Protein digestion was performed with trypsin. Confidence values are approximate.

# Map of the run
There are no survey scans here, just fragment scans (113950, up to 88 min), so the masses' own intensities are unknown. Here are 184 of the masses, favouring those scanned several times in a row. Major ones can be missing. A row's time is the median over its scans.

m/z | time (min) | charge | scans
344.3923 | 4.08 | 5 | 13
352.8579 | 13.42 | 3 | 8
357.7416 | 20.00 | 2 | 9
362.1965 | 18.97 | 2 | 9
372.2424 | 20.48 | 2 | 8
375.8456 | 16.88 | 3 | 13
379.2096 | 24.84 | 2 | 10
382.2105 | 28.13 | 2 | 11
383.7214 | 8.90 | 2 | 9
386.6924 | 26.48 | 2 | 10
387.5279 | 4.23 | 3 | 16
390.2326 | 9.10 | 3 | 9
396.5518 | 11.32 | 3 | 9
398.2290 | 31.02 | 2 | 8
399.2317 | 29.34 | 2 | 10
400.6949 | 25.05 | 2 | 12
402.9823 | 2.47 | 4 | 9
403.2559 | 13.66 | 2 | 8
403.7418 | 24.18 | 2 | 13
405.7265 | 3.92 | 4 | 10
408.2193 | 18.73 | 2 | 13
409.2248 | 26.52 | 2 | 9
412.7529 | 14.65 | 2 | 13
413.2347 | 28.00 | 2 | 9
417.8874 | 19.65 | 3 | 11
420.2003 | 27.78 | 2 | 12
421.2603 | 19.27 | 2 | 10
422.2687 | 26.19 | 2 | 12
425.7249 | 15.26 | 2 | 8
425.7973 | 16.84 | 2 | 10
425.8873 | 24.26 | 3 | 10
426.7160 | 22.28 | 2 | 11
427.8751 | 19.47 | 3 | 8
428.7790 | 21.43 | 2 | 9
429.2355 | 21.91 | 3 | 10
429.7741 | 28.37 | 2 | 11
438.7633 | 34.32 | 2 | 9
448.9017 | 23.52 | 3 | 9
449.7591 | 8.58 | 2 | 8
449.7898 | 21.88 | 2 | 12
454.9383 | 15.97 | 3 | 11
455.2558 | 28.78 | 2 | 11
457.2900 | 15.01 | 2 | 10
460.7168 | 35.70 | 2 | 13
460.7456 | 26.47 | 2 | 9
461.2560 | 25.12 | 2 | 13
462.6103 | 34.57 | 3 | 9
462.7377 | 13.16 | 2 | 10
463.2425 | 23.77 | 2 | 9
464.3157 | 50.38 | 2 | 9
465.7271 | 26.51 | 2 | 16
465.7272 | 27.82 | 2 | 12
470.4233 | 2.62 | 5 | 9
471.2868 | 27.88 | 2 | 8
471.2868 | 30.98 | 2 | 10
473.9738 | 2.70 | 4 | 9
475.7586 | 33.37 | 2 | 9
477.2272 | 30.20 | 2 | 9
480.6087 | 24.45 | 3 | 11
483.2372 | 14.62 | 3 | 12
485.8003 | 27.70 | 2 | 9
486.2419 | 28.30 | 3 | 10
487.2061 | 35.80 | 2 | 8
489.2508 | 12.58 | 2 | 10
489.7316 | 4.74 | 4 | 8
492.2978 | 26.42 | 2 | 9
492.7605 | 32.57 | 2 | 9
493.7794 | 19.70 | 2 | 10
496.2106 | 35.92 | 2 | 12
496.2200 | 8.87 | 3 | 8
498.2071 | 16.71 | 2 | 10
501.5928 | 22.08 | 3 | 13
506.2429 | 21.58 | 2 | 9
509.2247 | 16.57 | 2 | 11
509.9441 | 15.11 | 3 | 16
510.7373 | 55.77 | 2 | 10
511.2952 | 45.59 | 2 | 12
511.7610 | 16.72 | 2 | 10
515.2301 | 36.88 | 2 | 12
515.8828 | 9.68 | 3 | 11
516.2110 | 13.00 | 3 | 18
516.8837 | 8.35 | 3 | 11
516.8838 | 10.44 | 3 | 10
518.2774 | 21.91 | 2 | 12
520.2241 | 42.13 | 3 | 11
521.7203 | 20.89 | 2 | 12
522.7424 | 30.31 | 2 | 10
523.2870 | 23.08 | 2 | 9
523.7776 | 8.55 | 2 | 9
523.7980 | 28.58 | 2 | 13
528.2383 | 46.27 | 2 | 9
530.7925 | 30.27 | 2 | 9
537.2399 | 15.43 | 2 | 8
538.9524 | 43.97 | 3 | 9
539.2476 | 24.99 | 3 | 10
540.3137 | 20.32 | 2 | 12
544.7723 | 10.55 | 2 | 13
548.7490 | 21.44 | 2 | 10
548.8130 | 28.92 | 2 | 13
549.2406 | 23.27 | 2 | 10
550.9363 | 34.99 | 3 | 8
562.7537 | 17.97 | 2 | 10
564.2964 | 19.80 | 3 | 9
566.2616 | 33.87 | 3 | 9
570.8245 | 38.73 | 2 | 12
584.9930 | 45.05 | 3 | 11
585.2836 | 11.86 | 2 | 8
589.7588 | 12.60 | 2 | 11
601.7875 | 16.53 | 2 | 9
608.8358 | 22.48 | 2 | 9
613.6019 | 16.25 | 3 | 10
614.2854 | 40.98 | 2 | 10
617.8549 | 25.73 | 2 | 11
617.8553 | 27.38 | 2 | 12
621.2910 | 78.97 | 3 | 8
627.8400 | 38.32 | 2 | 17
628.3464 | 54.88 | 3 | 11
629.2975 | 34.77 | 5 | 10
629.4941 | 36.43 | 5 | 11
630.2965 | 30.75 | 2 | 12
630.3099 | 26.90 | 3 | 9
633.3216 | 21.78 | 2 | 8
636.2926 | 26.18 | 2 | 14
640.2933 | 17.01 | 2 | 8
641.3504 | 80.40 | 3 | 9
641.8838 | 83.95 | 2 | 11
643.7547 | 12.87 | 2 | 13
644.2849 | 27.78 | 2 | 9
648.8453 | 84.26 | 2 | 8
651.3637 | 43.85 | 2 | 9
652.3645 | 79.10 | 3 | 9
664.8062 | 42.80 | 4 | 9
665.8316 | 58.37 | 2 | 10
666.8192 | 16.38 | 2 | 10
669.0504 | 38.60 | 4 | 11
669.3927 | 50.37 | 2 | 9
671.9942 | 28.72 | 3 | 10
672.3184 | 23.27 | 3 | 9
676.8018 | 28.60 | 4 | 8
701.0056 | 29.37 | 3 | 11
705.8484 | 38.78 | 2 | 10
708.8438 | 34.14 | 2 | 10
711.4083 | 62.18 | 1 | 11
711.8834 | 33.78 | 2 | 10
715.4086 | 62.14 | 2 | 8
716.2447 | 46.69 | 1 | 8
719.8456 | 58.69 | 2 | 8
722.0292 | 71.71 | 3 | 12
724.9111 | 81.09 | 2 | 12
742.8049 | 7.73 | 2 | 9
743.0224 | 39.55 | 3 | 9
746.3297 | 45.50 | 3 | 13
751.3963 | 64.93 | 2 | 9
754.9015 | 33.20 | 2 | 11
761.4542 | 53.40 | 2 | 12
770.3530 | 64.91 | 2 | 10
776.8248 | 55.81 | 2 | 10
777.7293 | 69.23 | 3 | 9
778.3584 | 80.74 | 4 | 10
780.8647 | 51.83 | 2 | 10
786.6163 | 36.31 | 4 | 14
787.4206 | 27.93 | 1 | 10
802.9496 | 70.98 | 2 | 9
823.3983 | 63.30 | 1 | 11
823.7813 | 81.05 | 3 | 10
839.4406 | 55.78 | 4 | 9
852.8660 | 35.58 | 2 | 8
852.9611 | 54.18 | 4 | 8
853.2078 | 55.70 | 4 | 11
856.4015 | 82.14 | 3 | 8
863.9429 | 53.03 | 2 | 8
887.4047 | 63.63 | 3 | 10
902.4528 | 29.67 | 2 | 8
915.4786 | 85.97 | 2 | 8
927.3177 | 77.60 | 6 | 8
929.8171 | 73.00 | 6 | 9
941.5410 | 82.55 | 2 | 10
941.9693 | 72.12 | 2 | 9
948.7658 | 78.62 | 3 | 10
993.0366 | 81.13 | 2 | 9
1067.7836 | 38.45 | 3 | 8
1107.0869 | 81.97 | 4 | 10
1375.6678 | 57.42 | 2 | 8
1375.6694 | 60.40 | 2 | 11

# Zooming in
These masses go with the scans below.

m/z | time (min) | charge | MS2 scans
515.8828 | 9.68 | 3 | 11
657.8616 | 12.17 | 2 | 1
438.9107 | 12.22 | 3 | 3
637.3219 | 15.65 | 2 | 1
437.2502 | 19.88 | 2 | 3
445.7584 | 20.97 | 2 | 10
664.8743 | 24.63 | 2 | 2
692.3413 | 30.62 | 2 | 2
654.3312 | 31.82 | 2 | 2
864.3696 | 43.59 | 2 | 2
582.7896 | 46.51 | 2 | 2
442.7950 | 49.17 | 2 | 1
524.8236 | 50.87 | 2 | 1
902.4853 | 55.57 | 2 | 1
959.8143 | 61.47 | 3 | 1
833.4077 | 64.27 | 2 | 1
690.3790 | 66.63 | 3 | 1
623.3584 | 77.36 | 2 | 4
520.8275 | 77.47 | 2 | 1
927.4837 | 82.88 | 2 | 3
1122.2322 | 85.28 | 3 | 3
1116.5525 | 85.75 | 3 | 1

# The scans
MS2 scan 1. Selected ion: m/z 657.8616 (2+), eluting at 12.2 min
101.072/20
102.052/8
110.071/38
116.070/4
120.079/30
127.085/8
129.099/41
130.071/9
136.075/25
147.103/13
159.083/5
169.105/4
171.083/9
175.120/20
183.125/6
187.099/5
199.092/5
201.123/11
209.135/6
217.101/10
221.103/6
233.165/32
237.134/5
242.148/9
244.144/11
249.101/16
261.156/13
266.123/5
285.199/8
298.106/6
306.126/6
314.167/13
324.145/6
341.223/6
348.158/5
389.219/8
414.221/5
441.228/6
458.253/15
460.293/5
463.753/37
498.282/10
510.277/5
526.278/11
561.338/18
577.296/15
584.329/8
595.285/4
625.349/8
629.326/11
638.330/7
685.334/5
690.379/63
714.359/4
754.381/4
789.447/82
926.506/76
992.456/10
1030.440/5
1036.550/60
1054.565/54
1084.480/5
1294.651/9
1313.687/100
Labelled peaks: 175.12 y1, 460.29 y4, 561.34 y5, 690.38 y6, 789.45 y7, 926.51 y8, 463.75 y8++, 1054.57 y9, 584.33 y10++, 261.16 b2, 389.22 b3, 526.28 b4, 625.35 b5, 754.38 b6, 1036.55 y9-H2O, 233.17 a2, 498.28 a4, 237.13 HV internal, 242.15 IQ internal, 266.12 QH internal, 101.07 immonium Q, 110.07 immonium H, 120.08 immonium F
Proposed peptides: {"FIQHVETTLAR": "99%"}

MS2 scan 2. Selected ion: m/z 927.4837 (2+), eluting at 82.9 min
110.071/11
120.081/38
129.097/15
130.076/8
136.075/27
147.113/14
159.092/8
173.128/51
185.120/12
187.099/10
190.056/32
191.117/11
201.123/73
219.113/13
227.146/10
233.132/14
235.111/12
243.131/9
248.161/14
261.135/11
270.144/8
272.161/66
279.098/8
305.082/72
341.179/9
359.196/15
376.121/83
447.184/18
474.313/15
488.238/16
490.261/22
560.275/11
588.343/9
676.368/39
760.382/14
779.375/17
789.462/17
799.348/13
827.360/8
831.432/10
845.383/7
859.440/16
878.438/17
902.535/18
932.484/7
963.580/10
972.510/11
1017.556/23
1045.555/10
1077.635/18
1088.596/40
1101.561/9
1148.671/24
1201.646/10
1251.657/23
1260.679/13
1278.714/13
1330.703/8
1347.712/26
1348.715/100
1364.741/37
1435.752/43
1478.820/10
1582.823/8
Labelled peaks: 147.11 y1, 248.16 y2, 676.37 y5, 789.46 y6, 902.54 y7, 1017.56 y8, 1088.60 y9, 1251.66 y10, 1348.72 y11, 1435.75 y12, 1582.82 y13, 201.12 b2, 272.16 b3, 359.20 y3-H2O, 1330.70 y11-H2O, 173.13 a2, 191.12 AF-CO internal, 219.11 AF internal, 447.18 PYAD internal, 560.28 PYADL internal, 120.08 immonium F, 136.08 immonium Y, 159.09 immonium W
Proposed peptides: {"SLAFSPYADLLWLETK": "99%"}

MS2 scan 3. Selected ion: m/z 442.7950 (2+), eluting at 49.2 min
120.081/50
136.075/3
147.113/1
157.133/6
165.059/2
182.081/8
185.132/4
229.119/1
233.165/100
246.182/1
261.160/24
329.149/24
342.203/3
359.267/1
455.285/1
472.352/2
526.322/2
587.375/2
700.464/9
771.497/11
Labelled peaks: 147.11 y1, 246.18 y2, 359.27 y3, 472.35 y4, 587.38 y5, 700.46 y6, 771.50 y7, 185.13 b2, 526.32 b5, 157.13 a2
Proposed peptides: {"IALDLLVK": "99%"}

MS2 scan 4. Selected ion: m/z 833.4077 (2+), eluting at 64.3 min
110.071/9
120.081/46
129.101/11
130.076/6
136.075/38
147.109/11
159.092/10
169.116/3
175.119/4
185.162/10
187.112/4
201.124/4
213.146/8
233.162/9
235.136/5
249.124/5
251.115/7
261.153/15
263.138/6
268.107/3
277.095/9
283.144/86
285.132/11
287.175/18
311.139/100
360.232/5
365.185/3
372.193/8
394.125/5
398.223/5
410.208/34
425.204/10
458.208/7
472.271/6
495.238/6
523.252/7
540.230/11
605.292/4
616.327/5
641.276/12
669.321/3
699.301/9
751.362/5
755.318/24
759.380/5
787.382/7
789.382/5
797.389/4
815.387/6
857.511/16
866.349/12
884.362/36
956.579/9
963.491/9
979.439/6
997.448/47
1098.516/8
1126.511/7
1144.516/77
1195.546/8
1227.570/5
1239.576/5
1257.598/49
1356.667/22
Labelled peaks: 425.20 y3, 540.23 y4, 641.28 y5, 755.32 y6, 884.36 y7, 997.45 y8, 1144.52 y9, 1257.60 y10, 759.38 y12++, 129.10 y1-H2O, 866.35 y7-H2O, 979.44 y8-H2O, 1126.51 y9-H2O, 394.13 DYD internal, 120.08 immonium F, 136.08 immonium Y
Proposed peptides: {"FFIIFLENTDYDK selected as M+1": "90%"}

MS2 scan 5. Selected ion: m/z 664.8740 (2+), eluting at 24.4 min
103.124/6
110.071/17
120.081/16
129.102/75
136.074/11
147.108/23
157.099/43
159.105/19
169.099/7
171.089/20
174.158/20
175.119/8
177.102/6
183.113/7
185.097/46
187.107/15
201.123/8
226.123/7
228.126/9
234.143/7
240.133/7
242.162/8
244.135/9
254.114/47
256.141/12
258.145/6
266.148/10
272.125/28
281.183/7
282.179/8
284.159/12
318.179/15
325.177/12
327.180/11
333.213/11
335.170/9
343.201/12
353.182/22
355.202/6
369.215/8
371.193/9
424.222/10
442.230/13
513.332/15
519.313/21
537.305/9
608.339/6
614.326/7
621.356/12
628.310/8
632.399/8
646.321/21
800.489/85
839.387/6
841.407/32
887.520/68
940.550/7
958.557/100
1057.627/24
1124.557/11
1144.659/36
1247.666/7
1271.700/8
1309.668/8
Labelled peaks: 333.21 y3, 519.31 y5, 632.40 y6, 800.49 y8, 887.52 y9, 958.56 y10, 1057.63 y11, 1144.66 y12, 621.36 y13++, 272.13 b3, 371.19 b4, 442.23 b5, 129.10 y1-H2O, 940.55 y10-H2O, 254.11 b3-H2O, 353.18 b4-H2O, 424.22 b5-H2O, 157.10 a2, 343.20 a4, 169.10 PA internal, 183.11 IS-H2O internal, 187.11 SV internal, 201.12 IS internal, 240.13 SVA-H2O internal, 258.15 SVA internal, 266.15 PSV-H2O internal, 284.16 PSV internal, 369.22 SPAI internal
Proposed peptides: {"SPSVASPAISVSVK": "99%"}

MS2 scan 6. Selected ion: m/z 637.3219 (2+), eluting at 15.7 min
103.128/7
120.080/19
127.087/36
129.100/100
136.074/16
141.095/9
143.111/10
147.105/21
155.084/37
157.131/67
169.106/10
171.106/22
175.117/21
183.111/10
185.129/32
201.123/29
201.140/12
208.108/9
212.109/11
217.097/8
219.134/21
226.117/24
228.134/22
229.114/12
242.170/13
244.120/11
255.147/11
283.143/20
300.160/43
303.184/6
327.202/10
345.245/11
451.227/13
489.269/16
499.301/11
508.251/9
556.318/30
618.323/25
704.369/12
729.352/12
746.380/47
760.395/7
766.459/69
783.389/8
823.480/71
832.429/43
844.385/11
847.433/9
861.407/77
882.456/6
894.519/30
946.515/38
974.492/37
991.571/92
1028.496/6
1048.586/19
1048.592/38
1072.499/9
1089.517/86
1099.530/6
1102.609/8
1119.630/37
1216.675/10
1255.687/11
Labelled peaks: 175.12 y1, 618.32 y5, 746.38 y6, 861.41 y7, 974.49 y8, 1089.52 y9, 185.13 b2, 300.16 b3, 1099.53 b10, 729.35 y6-NH3, 844.39 y7-NH3, 1072.50 y9-NH3, 157.13 a2
Proposed peptides: {"ALDLDQENTVR": "99%"}

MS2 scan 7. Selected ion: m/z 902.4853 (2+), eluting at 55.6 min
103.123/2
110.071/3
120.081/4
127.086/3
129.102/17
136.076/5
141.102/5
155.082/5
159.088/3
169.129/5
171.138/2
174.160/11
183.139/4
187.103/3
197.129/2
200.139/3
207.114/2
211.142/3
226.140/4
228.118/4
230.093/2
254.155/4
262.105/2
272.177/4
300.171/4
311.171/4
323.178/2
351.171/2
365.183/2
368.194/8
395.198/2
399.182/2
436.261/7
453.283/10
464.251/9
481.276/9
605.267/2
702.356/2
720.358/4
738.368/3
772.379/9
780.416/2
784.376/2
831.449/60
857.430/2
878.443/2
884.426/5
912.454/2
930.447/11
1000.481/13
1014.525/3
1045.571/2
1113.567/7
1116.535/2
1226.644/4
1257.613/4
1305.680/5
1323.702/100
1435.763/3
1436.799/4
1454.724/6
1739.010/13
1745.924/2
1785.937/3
Labelled peaks: 1000.48 y9, 1113.57 y10, 1226.64 y11, 1323.70 y12, 1436.80 y13, 155.08 b2, 368.19 b4, 481.28 b5, 351.17 b4-NH3, 464.25 b5-NH3, 127.09 a2, 453.28 a5, 311.17 PVN internal, 110.07 immonium H
Proposed peptides: {"GPVNIPLIADTNHSLSR": "90%"}

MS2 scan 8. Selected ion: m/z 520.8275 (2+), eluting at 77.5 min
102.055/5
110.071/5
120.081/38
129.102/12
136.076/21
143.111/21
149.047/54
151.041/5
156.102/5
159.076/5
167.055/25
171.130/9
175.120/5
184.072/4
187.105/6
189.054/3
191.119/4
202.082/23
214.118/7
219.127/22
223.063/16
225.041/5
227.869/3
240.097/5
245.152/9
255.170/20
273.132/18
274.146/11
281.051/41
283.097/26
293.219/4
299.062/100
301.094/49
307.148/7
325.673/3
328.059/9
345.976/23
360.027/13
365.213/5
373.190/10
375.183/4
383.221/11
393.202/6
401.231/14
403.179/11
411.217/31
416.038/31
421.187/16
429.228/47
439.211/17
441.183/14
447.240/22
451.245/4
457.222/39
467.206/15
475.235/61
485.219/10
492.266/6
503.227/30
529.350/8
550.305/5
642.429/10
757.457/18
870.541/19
Labelled peaks: 175.12 y1, 529.35 y4, 642.43 y5, 757.46 y6, 870.54 y7
Proposed peptides: {"GILDLLLQR": "75%"}

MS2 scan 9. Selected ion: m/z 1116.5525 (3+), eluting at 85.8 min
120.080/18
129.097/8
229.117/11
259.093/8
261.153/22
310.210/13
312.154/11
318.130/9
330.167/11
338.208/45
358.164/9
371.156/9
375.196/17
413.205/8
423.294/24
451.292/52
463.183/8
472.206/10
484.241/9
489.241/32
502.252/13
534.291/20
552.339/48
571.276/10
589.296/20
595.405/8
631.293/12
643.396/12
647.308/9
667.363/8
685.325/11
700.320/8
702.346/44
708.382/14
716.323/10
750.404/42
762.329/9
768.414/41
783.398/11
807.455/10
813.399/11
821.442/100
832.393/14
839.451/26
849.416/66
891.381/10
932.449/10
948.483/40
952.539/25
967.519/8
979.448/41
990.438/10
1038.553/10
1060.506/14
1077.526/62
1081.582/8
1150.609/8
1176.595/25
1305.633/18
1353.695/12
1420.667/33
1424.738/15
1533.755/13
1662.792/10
Labelled peaks: 261.15 y2, 375.20 y3, 489.24 y4, 702.35 y6, 849.42 y7, 948.48 y8, 1077.53 y9, 1176.60 y10, 1305.63 y11, 1420.67 y12, 1533.76 y13, 1662.79 y14, 338.21 b3, 451.29 b4, 552.34 b5, 667.36 b6, 768.41 b7, 839.45 b8, 952.54 b9, 1081.58 b10, 472.21 y4-NH3, 571.28 y5-NH3, 685.33 y6-NH3, 832.39 y7-NH3, 1060.51 y9-NH3, 750.40 b7-H2O, 821.44 b8-H2O, 1150.61 b11-H2O, 310.21 a3, 423.29 a4, 229.12 LD internal, 259.09 EE internal, 312.15 ITD-H2O internal, 318.13 TDT internal, 330.17 ITD internal, 463.18 GFEE internal, 120.08 immonium F
Proposed peptides: {"[-17.0265]-QIIITDTALESIAGFEELDEVEVFNVNNNK": "99%"}

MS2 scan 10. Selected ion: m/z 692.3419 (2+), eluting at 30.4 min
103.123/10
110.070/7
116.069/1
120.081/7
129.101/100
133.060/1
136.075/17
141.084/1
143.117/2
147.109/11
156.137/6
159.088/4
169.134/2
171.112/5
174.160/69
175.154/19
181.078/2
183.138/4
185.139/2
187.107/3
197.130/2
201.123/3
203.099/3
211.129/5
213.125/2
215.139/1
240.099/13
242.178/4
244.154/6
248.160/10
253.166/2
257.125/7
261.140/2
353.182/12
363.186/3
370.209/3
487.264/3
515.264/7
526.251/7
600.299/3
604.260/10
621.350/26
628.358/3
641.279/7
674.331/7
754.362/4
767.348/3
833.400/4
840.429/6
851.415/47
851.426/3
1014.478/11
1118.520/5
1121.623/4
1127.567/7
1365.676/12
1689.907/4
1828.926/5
Labelled peaks: 248.16 y2, 363.19 y3, 526.25 y4, 641.28 y5, 754.36 y6, 851.42 y7, 1014.48 y8, 1127.57 y9, 257.13 b2, 370.21 b3, 129.10 y1-H2O, 833.40 y7-H2O, 240.10 b2-NH3, 353.18 b3-NH3, 515.26 b4-H2O, 840.43 b7-H2O, 1118.52 b9-H2O, 604.26 PLDYD internal, 136.08 immonium Y
Proposed peptides: {"QQLYPLDYDTK": "99%"}

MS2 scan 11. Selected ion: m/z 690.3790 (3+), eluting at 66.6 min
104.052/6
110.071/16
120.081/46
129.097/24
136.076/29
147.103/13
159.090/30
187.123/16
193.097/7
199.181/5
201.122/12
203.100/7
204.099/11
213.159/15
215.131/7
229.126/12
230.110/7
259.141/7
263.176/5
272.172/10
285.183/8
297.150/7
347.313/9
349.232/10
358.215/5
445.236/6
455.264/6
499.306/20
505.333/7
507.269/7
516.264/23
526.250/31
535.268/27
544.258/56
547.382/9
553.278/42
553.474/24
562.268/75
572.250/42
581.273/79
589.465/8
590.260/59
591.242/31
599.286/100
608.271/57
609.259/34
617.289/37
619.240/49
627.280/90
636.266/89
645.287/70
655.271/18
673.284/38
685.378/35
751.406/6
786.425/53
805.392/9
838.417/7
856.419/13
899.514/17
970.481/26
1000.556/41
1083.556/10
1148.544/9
Labelled peaks: 272.17 y2, 685.38 y5, 786.43 y6, 899.51 y7, 1000.56 y8, 856.42 b8, 159.09 immonium W
Proposed peptides: {"GSIDQVQQLVTITWVQPR selected as M+1": "90%"}

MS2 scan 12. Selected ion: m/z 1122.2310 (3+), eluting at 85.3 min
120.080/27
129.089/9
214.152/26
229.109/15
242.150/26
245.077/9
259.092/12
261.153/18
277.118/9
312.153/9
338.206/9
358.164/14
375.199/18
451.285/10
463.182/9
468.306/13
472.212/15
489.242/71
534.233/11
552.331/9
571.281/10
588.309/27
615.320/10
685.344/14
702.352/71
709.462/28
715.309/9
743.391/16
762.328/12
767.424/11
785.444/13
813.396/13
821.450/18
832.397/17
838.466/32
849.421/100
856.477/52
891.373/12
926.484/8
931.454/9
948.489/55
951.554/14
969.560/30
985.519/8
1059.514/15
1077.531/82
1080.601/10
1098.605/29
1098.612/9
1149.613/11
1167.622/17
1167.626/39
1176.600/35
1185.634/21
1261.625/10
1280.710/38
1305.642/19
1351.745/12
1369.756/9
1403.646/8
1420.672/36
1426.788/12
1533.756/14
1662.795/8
Against scan 9, this peptide measures about 17.04 Da heavier. Recurring here: scan 9's y7, y8, y9, y10, y11, y12, y13 and y14. Moved by the same mass: scan 9's b7 to 785.44, b8 to 856.48, b9 to 969.56, b10 to 1098.61.
Labelled peaks: 261.15 y2, 375.20 y3, 489.24 y4, 588.31 y5, 702.35 y6, 849.42 y7, 948.49 y8, 1077.53 y9, 1176.60 y10, 1305.64 y11, 1420.67 y12, 1533.76 y13, 1662.80 y14, 242.15 b2, 785.44 b7, 856.48 b8, 969.56 b9, 1098.61 b10, 1185.63 b11, 1369.76 b13, 1426.79 b14, 472.21 y4-NH3, 571.28 y5-NH3, 832.40 y7-NH3, 931.45 y8-NH3, 1059.51 y9-H2O, 1403.65 y12-NH3, 338.21 b3-NH3, 767.42 b7-H2O, 838.47 b8-H2O, 951.55 b9-H2O, 1080.60 b10-H2O, 1167.63 b11-H2O, 1280.71 b12-H2O, 1351.75 b13-H2O, 214.15 a2, 245.08 DE internal, 259.09 EE internal, 277.12 FE internal, 358.16 ELD internal, 463.18 GFEE internal, 120.08 immonium F
Proposed peptides: {"QIIITDTALESIAGFEELDEVEVFNVNNNK": "99%"}

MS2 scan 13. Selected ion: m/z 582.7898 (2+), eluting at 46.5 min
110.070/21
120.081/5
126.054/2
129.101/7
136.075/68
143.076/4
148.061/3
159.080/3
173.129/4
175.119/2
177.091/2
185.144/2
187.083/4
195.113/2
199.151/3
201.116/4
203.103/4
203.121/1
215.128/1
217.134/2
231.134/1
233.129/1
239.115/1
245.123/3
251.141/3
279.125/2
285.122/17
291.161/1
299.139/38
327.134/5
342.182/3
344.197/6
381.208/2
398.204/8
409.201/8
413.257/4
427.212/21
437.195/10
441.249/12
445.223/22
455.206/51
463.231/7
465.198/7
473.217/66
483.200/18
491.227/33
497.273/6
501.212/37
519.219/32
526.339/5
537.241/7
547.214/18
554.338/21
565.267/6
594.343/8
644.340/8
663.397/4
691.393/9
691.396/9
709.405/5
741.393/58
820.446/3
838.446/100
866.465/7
Labelled peaks: 148.06 y1, 285.12 y2, 398.20 y3, 497.27 y4, 644.34 y5, 741.39 y6, 838.45 y7, 327.13 b2, 299.14 a2, 195.11 PP internal, 342.18 PPF internal, 344.20 PFV internal, 441.25 PPFV internal, 554.34 PPFVL internal, 594.34 PFVLH internal, 691.39 PPFVLH internal, 110.07 immonium H, 120.08 immonium F, 136.08 immonium Y
Proposed peptides: {"YYPPFVLHE": "99%"}

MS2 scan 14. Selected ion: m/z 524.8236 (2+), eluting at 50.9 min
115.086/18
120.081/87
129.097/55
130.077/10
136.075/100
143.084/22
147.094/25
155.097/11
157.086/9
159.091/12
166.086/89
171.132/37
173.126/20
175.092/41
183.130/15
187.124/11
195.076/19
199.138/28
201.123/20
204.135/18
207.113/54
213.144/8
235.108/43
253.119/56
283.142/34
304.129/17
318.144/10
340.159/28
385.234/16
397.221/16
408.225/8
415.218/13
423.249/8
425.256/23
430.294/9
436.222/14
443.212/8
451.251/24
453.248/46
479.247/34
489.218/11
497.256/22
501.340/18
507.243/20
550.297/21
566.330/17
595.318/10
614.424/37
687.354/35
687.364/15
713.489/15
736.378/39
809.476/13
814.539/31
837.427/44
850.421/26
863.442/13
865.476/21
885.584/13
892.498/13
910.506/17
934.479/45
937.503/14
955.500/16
Labelled peaks: 204.14 y2, 501.34 y5, 614.42 y6, 713.49 y7, 814.54 y8, 885.58 y9, 235.11 b2, 318.14 b3-H2O, 207.11 a2, 136.08 immonium Y
Proposed peptides: {"YATVIALLGK": "99%"}

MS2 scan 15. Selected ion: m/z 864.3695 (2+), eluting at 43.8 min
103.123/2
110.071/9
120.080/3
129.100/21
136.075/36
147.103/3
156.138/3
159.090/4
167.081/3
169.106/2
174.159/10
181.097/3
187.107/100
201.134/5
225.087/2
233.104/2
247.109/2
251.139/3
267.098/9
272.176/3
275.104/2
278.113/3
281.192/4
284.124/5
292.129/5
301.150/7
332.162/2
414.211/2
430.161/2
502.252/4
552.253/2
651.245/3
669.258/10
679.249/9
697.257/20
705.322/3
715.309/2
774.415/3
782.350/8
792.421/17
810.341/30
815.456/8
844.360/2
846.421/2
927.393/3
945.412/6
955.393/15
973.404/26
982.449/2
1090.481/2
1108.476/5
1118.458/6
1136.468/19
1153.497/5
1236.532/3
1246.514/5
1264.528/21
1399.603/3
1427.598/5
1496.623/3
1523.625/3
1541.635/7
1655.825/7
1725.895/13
Labelled peaks: 187.11 y2, 301.15 y3, 697.26 b5, 810.34 b6, 973.40 b7, 1136.47 b8, 1264.53 b9, 1427.60 b10, 1541.64 b11, 284.12 y3-NH3, 679.25 b5-H2O, 955.39 b7-H2O, 1118.46 b8-H2O, 1246.51 b9-H2O, 1523.63 b11-H2O, 669.26 a5, 782.35 a6, 945.41 a7, 1108.48 a8, 1236.53 a9, 1399.60 a10, 278.11 YN internal, 292.13 YQ internal, 414.21 HLY internal, 552.25 DWHL internal, 110.07 immonium H, 136.08 immonium Y, 159.09 immonium W
Proposed peptides: {"EEDWHLYYQYNPA": "99%"}

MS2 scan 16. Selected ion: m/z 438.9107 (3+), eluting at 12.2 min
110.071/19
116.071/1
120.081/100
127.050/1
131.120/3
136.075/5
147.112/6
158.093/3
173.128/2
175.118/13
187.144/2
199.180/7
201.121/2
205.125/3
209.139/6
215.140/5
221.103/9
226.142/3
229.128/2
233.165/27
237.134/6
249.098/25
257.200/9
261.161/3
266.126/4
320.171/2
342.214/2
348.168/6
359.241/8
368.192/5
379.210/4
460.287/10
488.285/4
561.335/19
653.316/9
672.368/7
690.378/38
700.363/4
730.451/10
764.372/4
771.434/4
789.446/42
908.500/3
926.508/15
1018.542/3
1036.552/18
The same neutral mass as scan 1, in a different charge state and at about the same time. Shared peaks include scan 1's b2, y1, y4, y5, y6, y7 and y8.
Labelled peaks: 175.12 y1, 359.24 y3, 460.29 y4, 561.34 y5, 690.38 y6, 789.45 y7, 926.51 y8, 261.16 b2, 158.09 y1-NH3, 229.13 y2-NH3, 342.21 y3-NH3, 672.37 y6-H2O, 771.43 y7-H2O, 908.50 y8-H2O, 1036.55 y9-H2O, 233.17 a2, 187.14 TL-CO internal, 209.14 HV-CO internal, 215.14 TL internal, 237.13 HV internal, 266.13 QH internal, 379.21 IQH internal, 110.07 immonium H, 120.08 immonium F
Proposed peptides: {"FIQHVETTLAR": "99%"}

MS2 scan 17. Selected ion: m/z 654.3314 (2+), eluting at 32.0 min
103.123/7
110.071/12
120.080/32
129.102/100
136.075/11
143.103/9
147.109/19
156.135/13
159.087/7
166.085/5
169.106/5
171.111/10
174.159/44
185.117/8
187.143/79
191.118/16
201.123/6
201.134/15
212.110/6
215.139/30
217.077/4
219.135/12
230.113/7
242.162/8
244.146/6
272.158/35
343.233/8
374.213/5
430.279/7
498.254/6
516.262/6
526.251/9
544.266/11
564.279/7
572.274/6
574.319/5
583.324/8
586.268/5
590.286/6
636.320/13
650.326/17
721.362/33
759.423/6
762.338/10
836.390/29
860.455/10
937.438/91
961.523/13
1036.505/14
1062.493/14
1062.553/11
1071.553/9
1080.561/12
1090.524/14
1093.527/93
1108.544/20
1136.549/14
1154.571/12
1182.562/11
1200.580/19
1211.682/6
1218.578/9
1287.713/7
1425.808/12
Labelled peaks: 374.21 y3, 650.33 y5, 721.36 y6, 836.39 y7, 937.44 y8, 1036.51 y9, 1093.53 y10, 215.14 b2, 272.16 b3, 187.14 a2, 171.11 LG internal, 201.12 VT internal, 120.08 immonium F
Proposed peptides: {"TLGVTDAFEQAR": "99%"}

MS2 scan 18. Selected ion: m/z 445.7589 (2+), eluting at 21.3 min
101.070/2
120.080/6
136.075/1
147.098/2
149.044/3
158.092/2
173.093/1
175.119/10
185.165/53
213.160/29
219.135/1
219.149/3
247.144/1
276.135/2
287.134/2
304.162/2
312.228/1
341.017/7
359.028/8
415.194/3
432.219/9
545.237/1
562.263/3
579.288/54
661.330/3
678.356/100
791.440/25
Labelled peaks: 175.12 y1, 304.16 y2, 432.22 y3, 579.29 y4, 678.36 y5, 791.44 y6, 213.16 b2, 312.23 b3, 158.09 y1-NH3, 287.13 y2-NH3, 415.19 y3-NH3, 562.26 y4-NH3, 661.33 y5-NH3, 185.17 a2, 219.15 VF-CO internal, 247.14 VF internal, 276.14 FQ internal, 101.07 immonium Q, 120.08 immonium F
Proposed peptides: {"VLVFQER": "99%"}

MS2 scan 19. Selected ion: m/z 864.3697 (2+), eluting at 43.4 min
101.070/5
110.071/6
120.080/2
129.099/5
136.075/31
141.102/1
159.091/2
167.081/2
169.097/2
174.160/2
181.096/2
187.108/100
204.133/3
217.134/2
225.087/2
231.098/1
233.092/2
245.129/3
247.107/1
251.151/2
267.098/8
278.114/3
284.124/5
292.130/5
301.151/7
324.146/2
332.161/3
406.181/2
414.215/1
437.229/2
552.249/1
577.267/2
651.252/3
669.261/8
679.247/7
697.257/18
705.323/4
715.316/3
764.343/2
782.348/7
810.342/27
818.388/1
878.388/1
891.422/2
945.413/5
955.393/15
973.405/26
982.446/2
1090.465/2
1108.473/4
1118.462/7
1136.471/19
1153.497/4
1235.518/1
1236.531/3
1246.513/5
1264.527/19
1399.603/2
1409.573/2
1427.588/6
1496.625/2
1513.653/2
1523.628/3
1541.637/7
The same precursor as scan 15 and at about the same time. The peaks in common include that scan's b6, b7, b8, b9, b10, b11, y2 and y3.
Labelled peaks: 187.11 y2, 301.15 y3, 697.26 b5, 810.34 b6, 973.41 b7, 1136.47 b8, 1264.53 b9, 1427.59 b10, 1541.64 b11, 169.10 y2-H2O, 284.12 y3-NH3, 679.25 b5-H2O, 955.39 b7-H2O, 1118.46 b8-H2O, 1246.51 b9-H2O, 1409.57 b10-H2O, 1523.63 b11-H2O, 231.10 a2, 669.26 a5, 782.35 a6, 945.41 a7, 1108.47 a8, 1236.53 a9, 1399.60 a10, 251.15 HL internal, 278.11 YN internal, 292.13 YQ internal, 324.15 WH internal, 414.22 HLY internal, 437.23 WHL internal, 101.07 immonium Q, 110.07 immonium H, 136.08 immonium Y, 159.09 immonium W
Proposed peptides: {"EEDWHLYYQYNPA": "99%"}

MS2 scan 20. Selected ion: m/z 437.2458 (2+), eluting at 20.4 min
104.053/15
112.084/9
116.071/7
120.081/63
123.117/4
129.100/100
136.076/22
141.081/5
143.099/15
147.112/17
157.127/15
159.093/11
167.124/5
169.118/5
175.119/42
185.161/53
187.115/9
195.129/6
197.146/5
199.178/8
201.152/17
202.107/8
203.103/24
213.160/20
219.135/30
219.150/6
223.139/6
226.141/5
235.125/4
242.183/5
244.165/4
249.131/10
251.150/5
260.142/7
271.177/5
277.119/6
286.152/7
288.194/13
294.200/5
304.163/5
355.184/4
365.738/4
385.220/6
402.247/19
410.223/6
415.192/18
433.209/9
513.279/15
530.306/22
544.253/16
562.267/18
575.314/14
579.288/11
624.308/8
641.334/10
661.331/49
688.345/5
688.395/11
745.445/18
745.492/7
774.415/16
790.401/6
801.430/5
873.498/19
Compared with scan 18, this peptide measures about 17.03 Da lighter. The peaks in common include scan 18's b2, y1 and y2. Shifted by that mass: that scan's y3 to 415.19, y4 to 562.27, y5 to 661.33, y6 to 774.42.
Labelled peaks: 175.12 y1, 304.16 y2, 415.19 y3, 562.27 y4, 661.33 y5, 774.42 y6, 213.16 b2, 286.15 y2-H2O, 544.25 y4-H2O, 120.08 immonium F
Proposed peptides: {"VLVFQ[-17.0265]ER": "75%"}

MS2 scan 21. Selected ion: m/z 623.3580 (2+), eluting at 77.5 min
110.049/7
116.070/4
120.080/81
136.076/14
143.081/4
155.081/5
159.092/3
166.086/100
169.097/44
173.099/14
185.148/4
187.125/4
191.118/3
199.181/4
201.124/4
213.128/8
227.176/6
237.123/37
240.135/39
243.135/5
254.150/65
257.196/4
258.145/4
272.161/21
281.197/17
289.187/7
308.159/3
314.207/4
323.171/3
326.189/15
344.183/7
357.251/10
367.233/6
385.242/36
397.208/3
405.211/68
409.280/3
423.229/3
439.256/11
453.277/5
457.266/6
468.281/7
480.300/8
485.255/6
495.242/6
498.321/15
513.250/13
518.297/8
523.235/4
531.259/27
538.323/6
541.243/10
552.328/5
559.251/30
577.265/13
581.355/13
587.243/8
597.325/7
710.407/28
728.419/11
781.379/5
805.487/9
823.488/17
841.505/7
Labelled peaks: 166.09 y1, 237.12 y2, 308.16 y3, 405.21 y4, 518.30 y5, 272.16 b3, 385.24 b4, 498.32 b5, 728.42 b7, 841.51 b8, 155.08 b2-H2O, 254.15 b3-H2O, 367.23 b4-H2O, 710.41 b7-H2O, 823.49 b8-H2O, 357.25 a4, 143.08 AA internal, 169.10 PA internal, 199.18 LI-CO internal, 201.12 TV internal, 227.18 LI internal, 240.14 PAA internal, 243.14 IE internal, 314.21 TVL internal, 344.18 IET internal, 457.27 LIET internal, 120.08 immonium F
Proposed peptides: {"ATVLIETLPAAF": "99%"}

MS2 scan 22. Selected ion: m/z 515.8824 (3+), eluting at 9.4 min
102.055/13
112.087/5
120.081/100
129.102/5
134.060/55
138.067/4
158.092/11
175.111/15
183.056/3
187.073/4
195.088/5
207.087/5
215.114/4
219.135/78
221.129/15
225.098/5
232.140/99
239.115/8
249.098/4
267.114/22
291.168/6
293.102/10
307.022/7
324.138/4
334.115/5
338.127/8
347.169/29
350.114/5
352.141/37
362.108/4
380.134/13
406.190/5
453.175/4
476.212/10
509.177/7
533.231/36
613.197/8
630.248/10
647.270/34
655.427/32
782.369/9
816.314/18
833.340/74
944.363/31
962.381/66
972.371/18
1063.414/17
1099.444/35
Labelled peaks: -
Proposed peptides: no peptide assigned

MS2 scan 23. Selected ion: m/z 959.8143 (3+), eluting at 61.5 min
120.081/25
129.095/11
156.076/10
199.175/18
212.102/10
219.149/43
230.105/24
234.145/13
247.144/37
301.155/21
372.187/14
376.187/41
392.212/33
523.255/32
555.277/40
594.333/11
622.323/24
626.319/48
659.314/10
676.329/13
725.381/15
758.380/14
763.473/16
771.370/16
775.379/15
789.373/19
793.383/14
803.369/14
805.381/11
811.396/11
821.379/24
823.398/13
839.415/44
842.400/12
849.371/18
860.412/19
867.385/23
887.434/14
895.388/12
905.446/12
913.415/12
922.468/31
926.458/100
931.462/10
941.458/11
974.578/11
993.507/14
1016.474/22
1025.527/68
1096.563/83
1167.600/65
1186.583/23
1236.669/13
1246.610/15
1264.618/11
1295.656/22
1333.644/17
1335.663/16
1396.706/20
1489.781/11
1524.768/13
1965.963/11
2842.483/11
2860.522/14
Labelled peaks: 234.15 y2, 392.21 y4, 555.28 y5, 626.32 y6, 725.38 y7, 926.46 y9, 1025.53 y10, 1096.56 y11, 1167.60 y12, 1295.66 y13, 1396.71 y14, 1524.77 y16, 247.14 b2, 376.19 b3, 523.26 b4, 622.32 b5, 823.40 b7, 922.47 b8, 993.51 b9, 805.38 b7-H2O, 905.45 b8-NH3, 1264.62 b12-H2O, 1335.66 b13-H2O, 219.15 a2, 594.33 a5, 372.19 SNVA internal, 120.08 immonium F
Proposed peptides: {"FVEFVSNVASTTAGATQAAVSNVAYGTSK": "99%"}

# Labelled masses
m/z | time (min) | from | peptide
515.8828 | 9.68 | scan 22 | unassigned
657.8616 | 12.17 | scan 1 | FIQHVETTLAR
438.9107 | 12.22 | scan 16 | FIQHVETTLAR
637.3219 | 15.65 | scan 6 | ALDLDQENTVR
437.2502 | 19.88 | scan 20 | VLVFQ[-17.0265]ER (uncertain)
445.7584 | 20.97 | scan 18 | VLVFQER
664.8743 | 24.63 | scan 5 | SPSVASPAISVSVK
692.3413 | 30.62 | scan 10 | QQLYPLDYDTK
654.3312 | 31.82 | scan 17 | TLGVTDAFEQAR
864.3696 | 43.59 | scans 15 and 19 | EEDWHLYYQYNPA
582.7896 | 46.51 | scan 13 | YYPPFVLHE
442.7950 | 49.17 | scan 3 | IALDLLVK
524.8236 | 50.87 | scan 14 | YATVIALLGK
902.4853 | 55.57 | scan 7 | GPVNIPLIADTNHSLSR
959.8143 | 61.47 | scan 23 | FVEFVSNVASTTAGATQAAVSNVAYGTSK
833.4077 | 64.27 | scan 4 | FFIIFLENTDYDK selected as M+1
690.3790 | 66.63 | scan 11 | GSIDQVQQLVTITWVQPR selected as M+1
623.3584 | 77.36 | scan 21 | ATVLIETLPAAF
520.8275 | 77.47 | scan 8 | GILDLLLQR (uncertain)
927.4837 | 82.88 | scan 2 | SLAFSPYADLLWLETK
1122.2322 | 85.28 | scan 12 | QIIITDTALESIAGFEELDEVEVFNVNNNK
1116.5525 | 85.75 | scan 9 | [-17.0265]-QIIITDTALESIAGFEELDEVEVFNVNNNK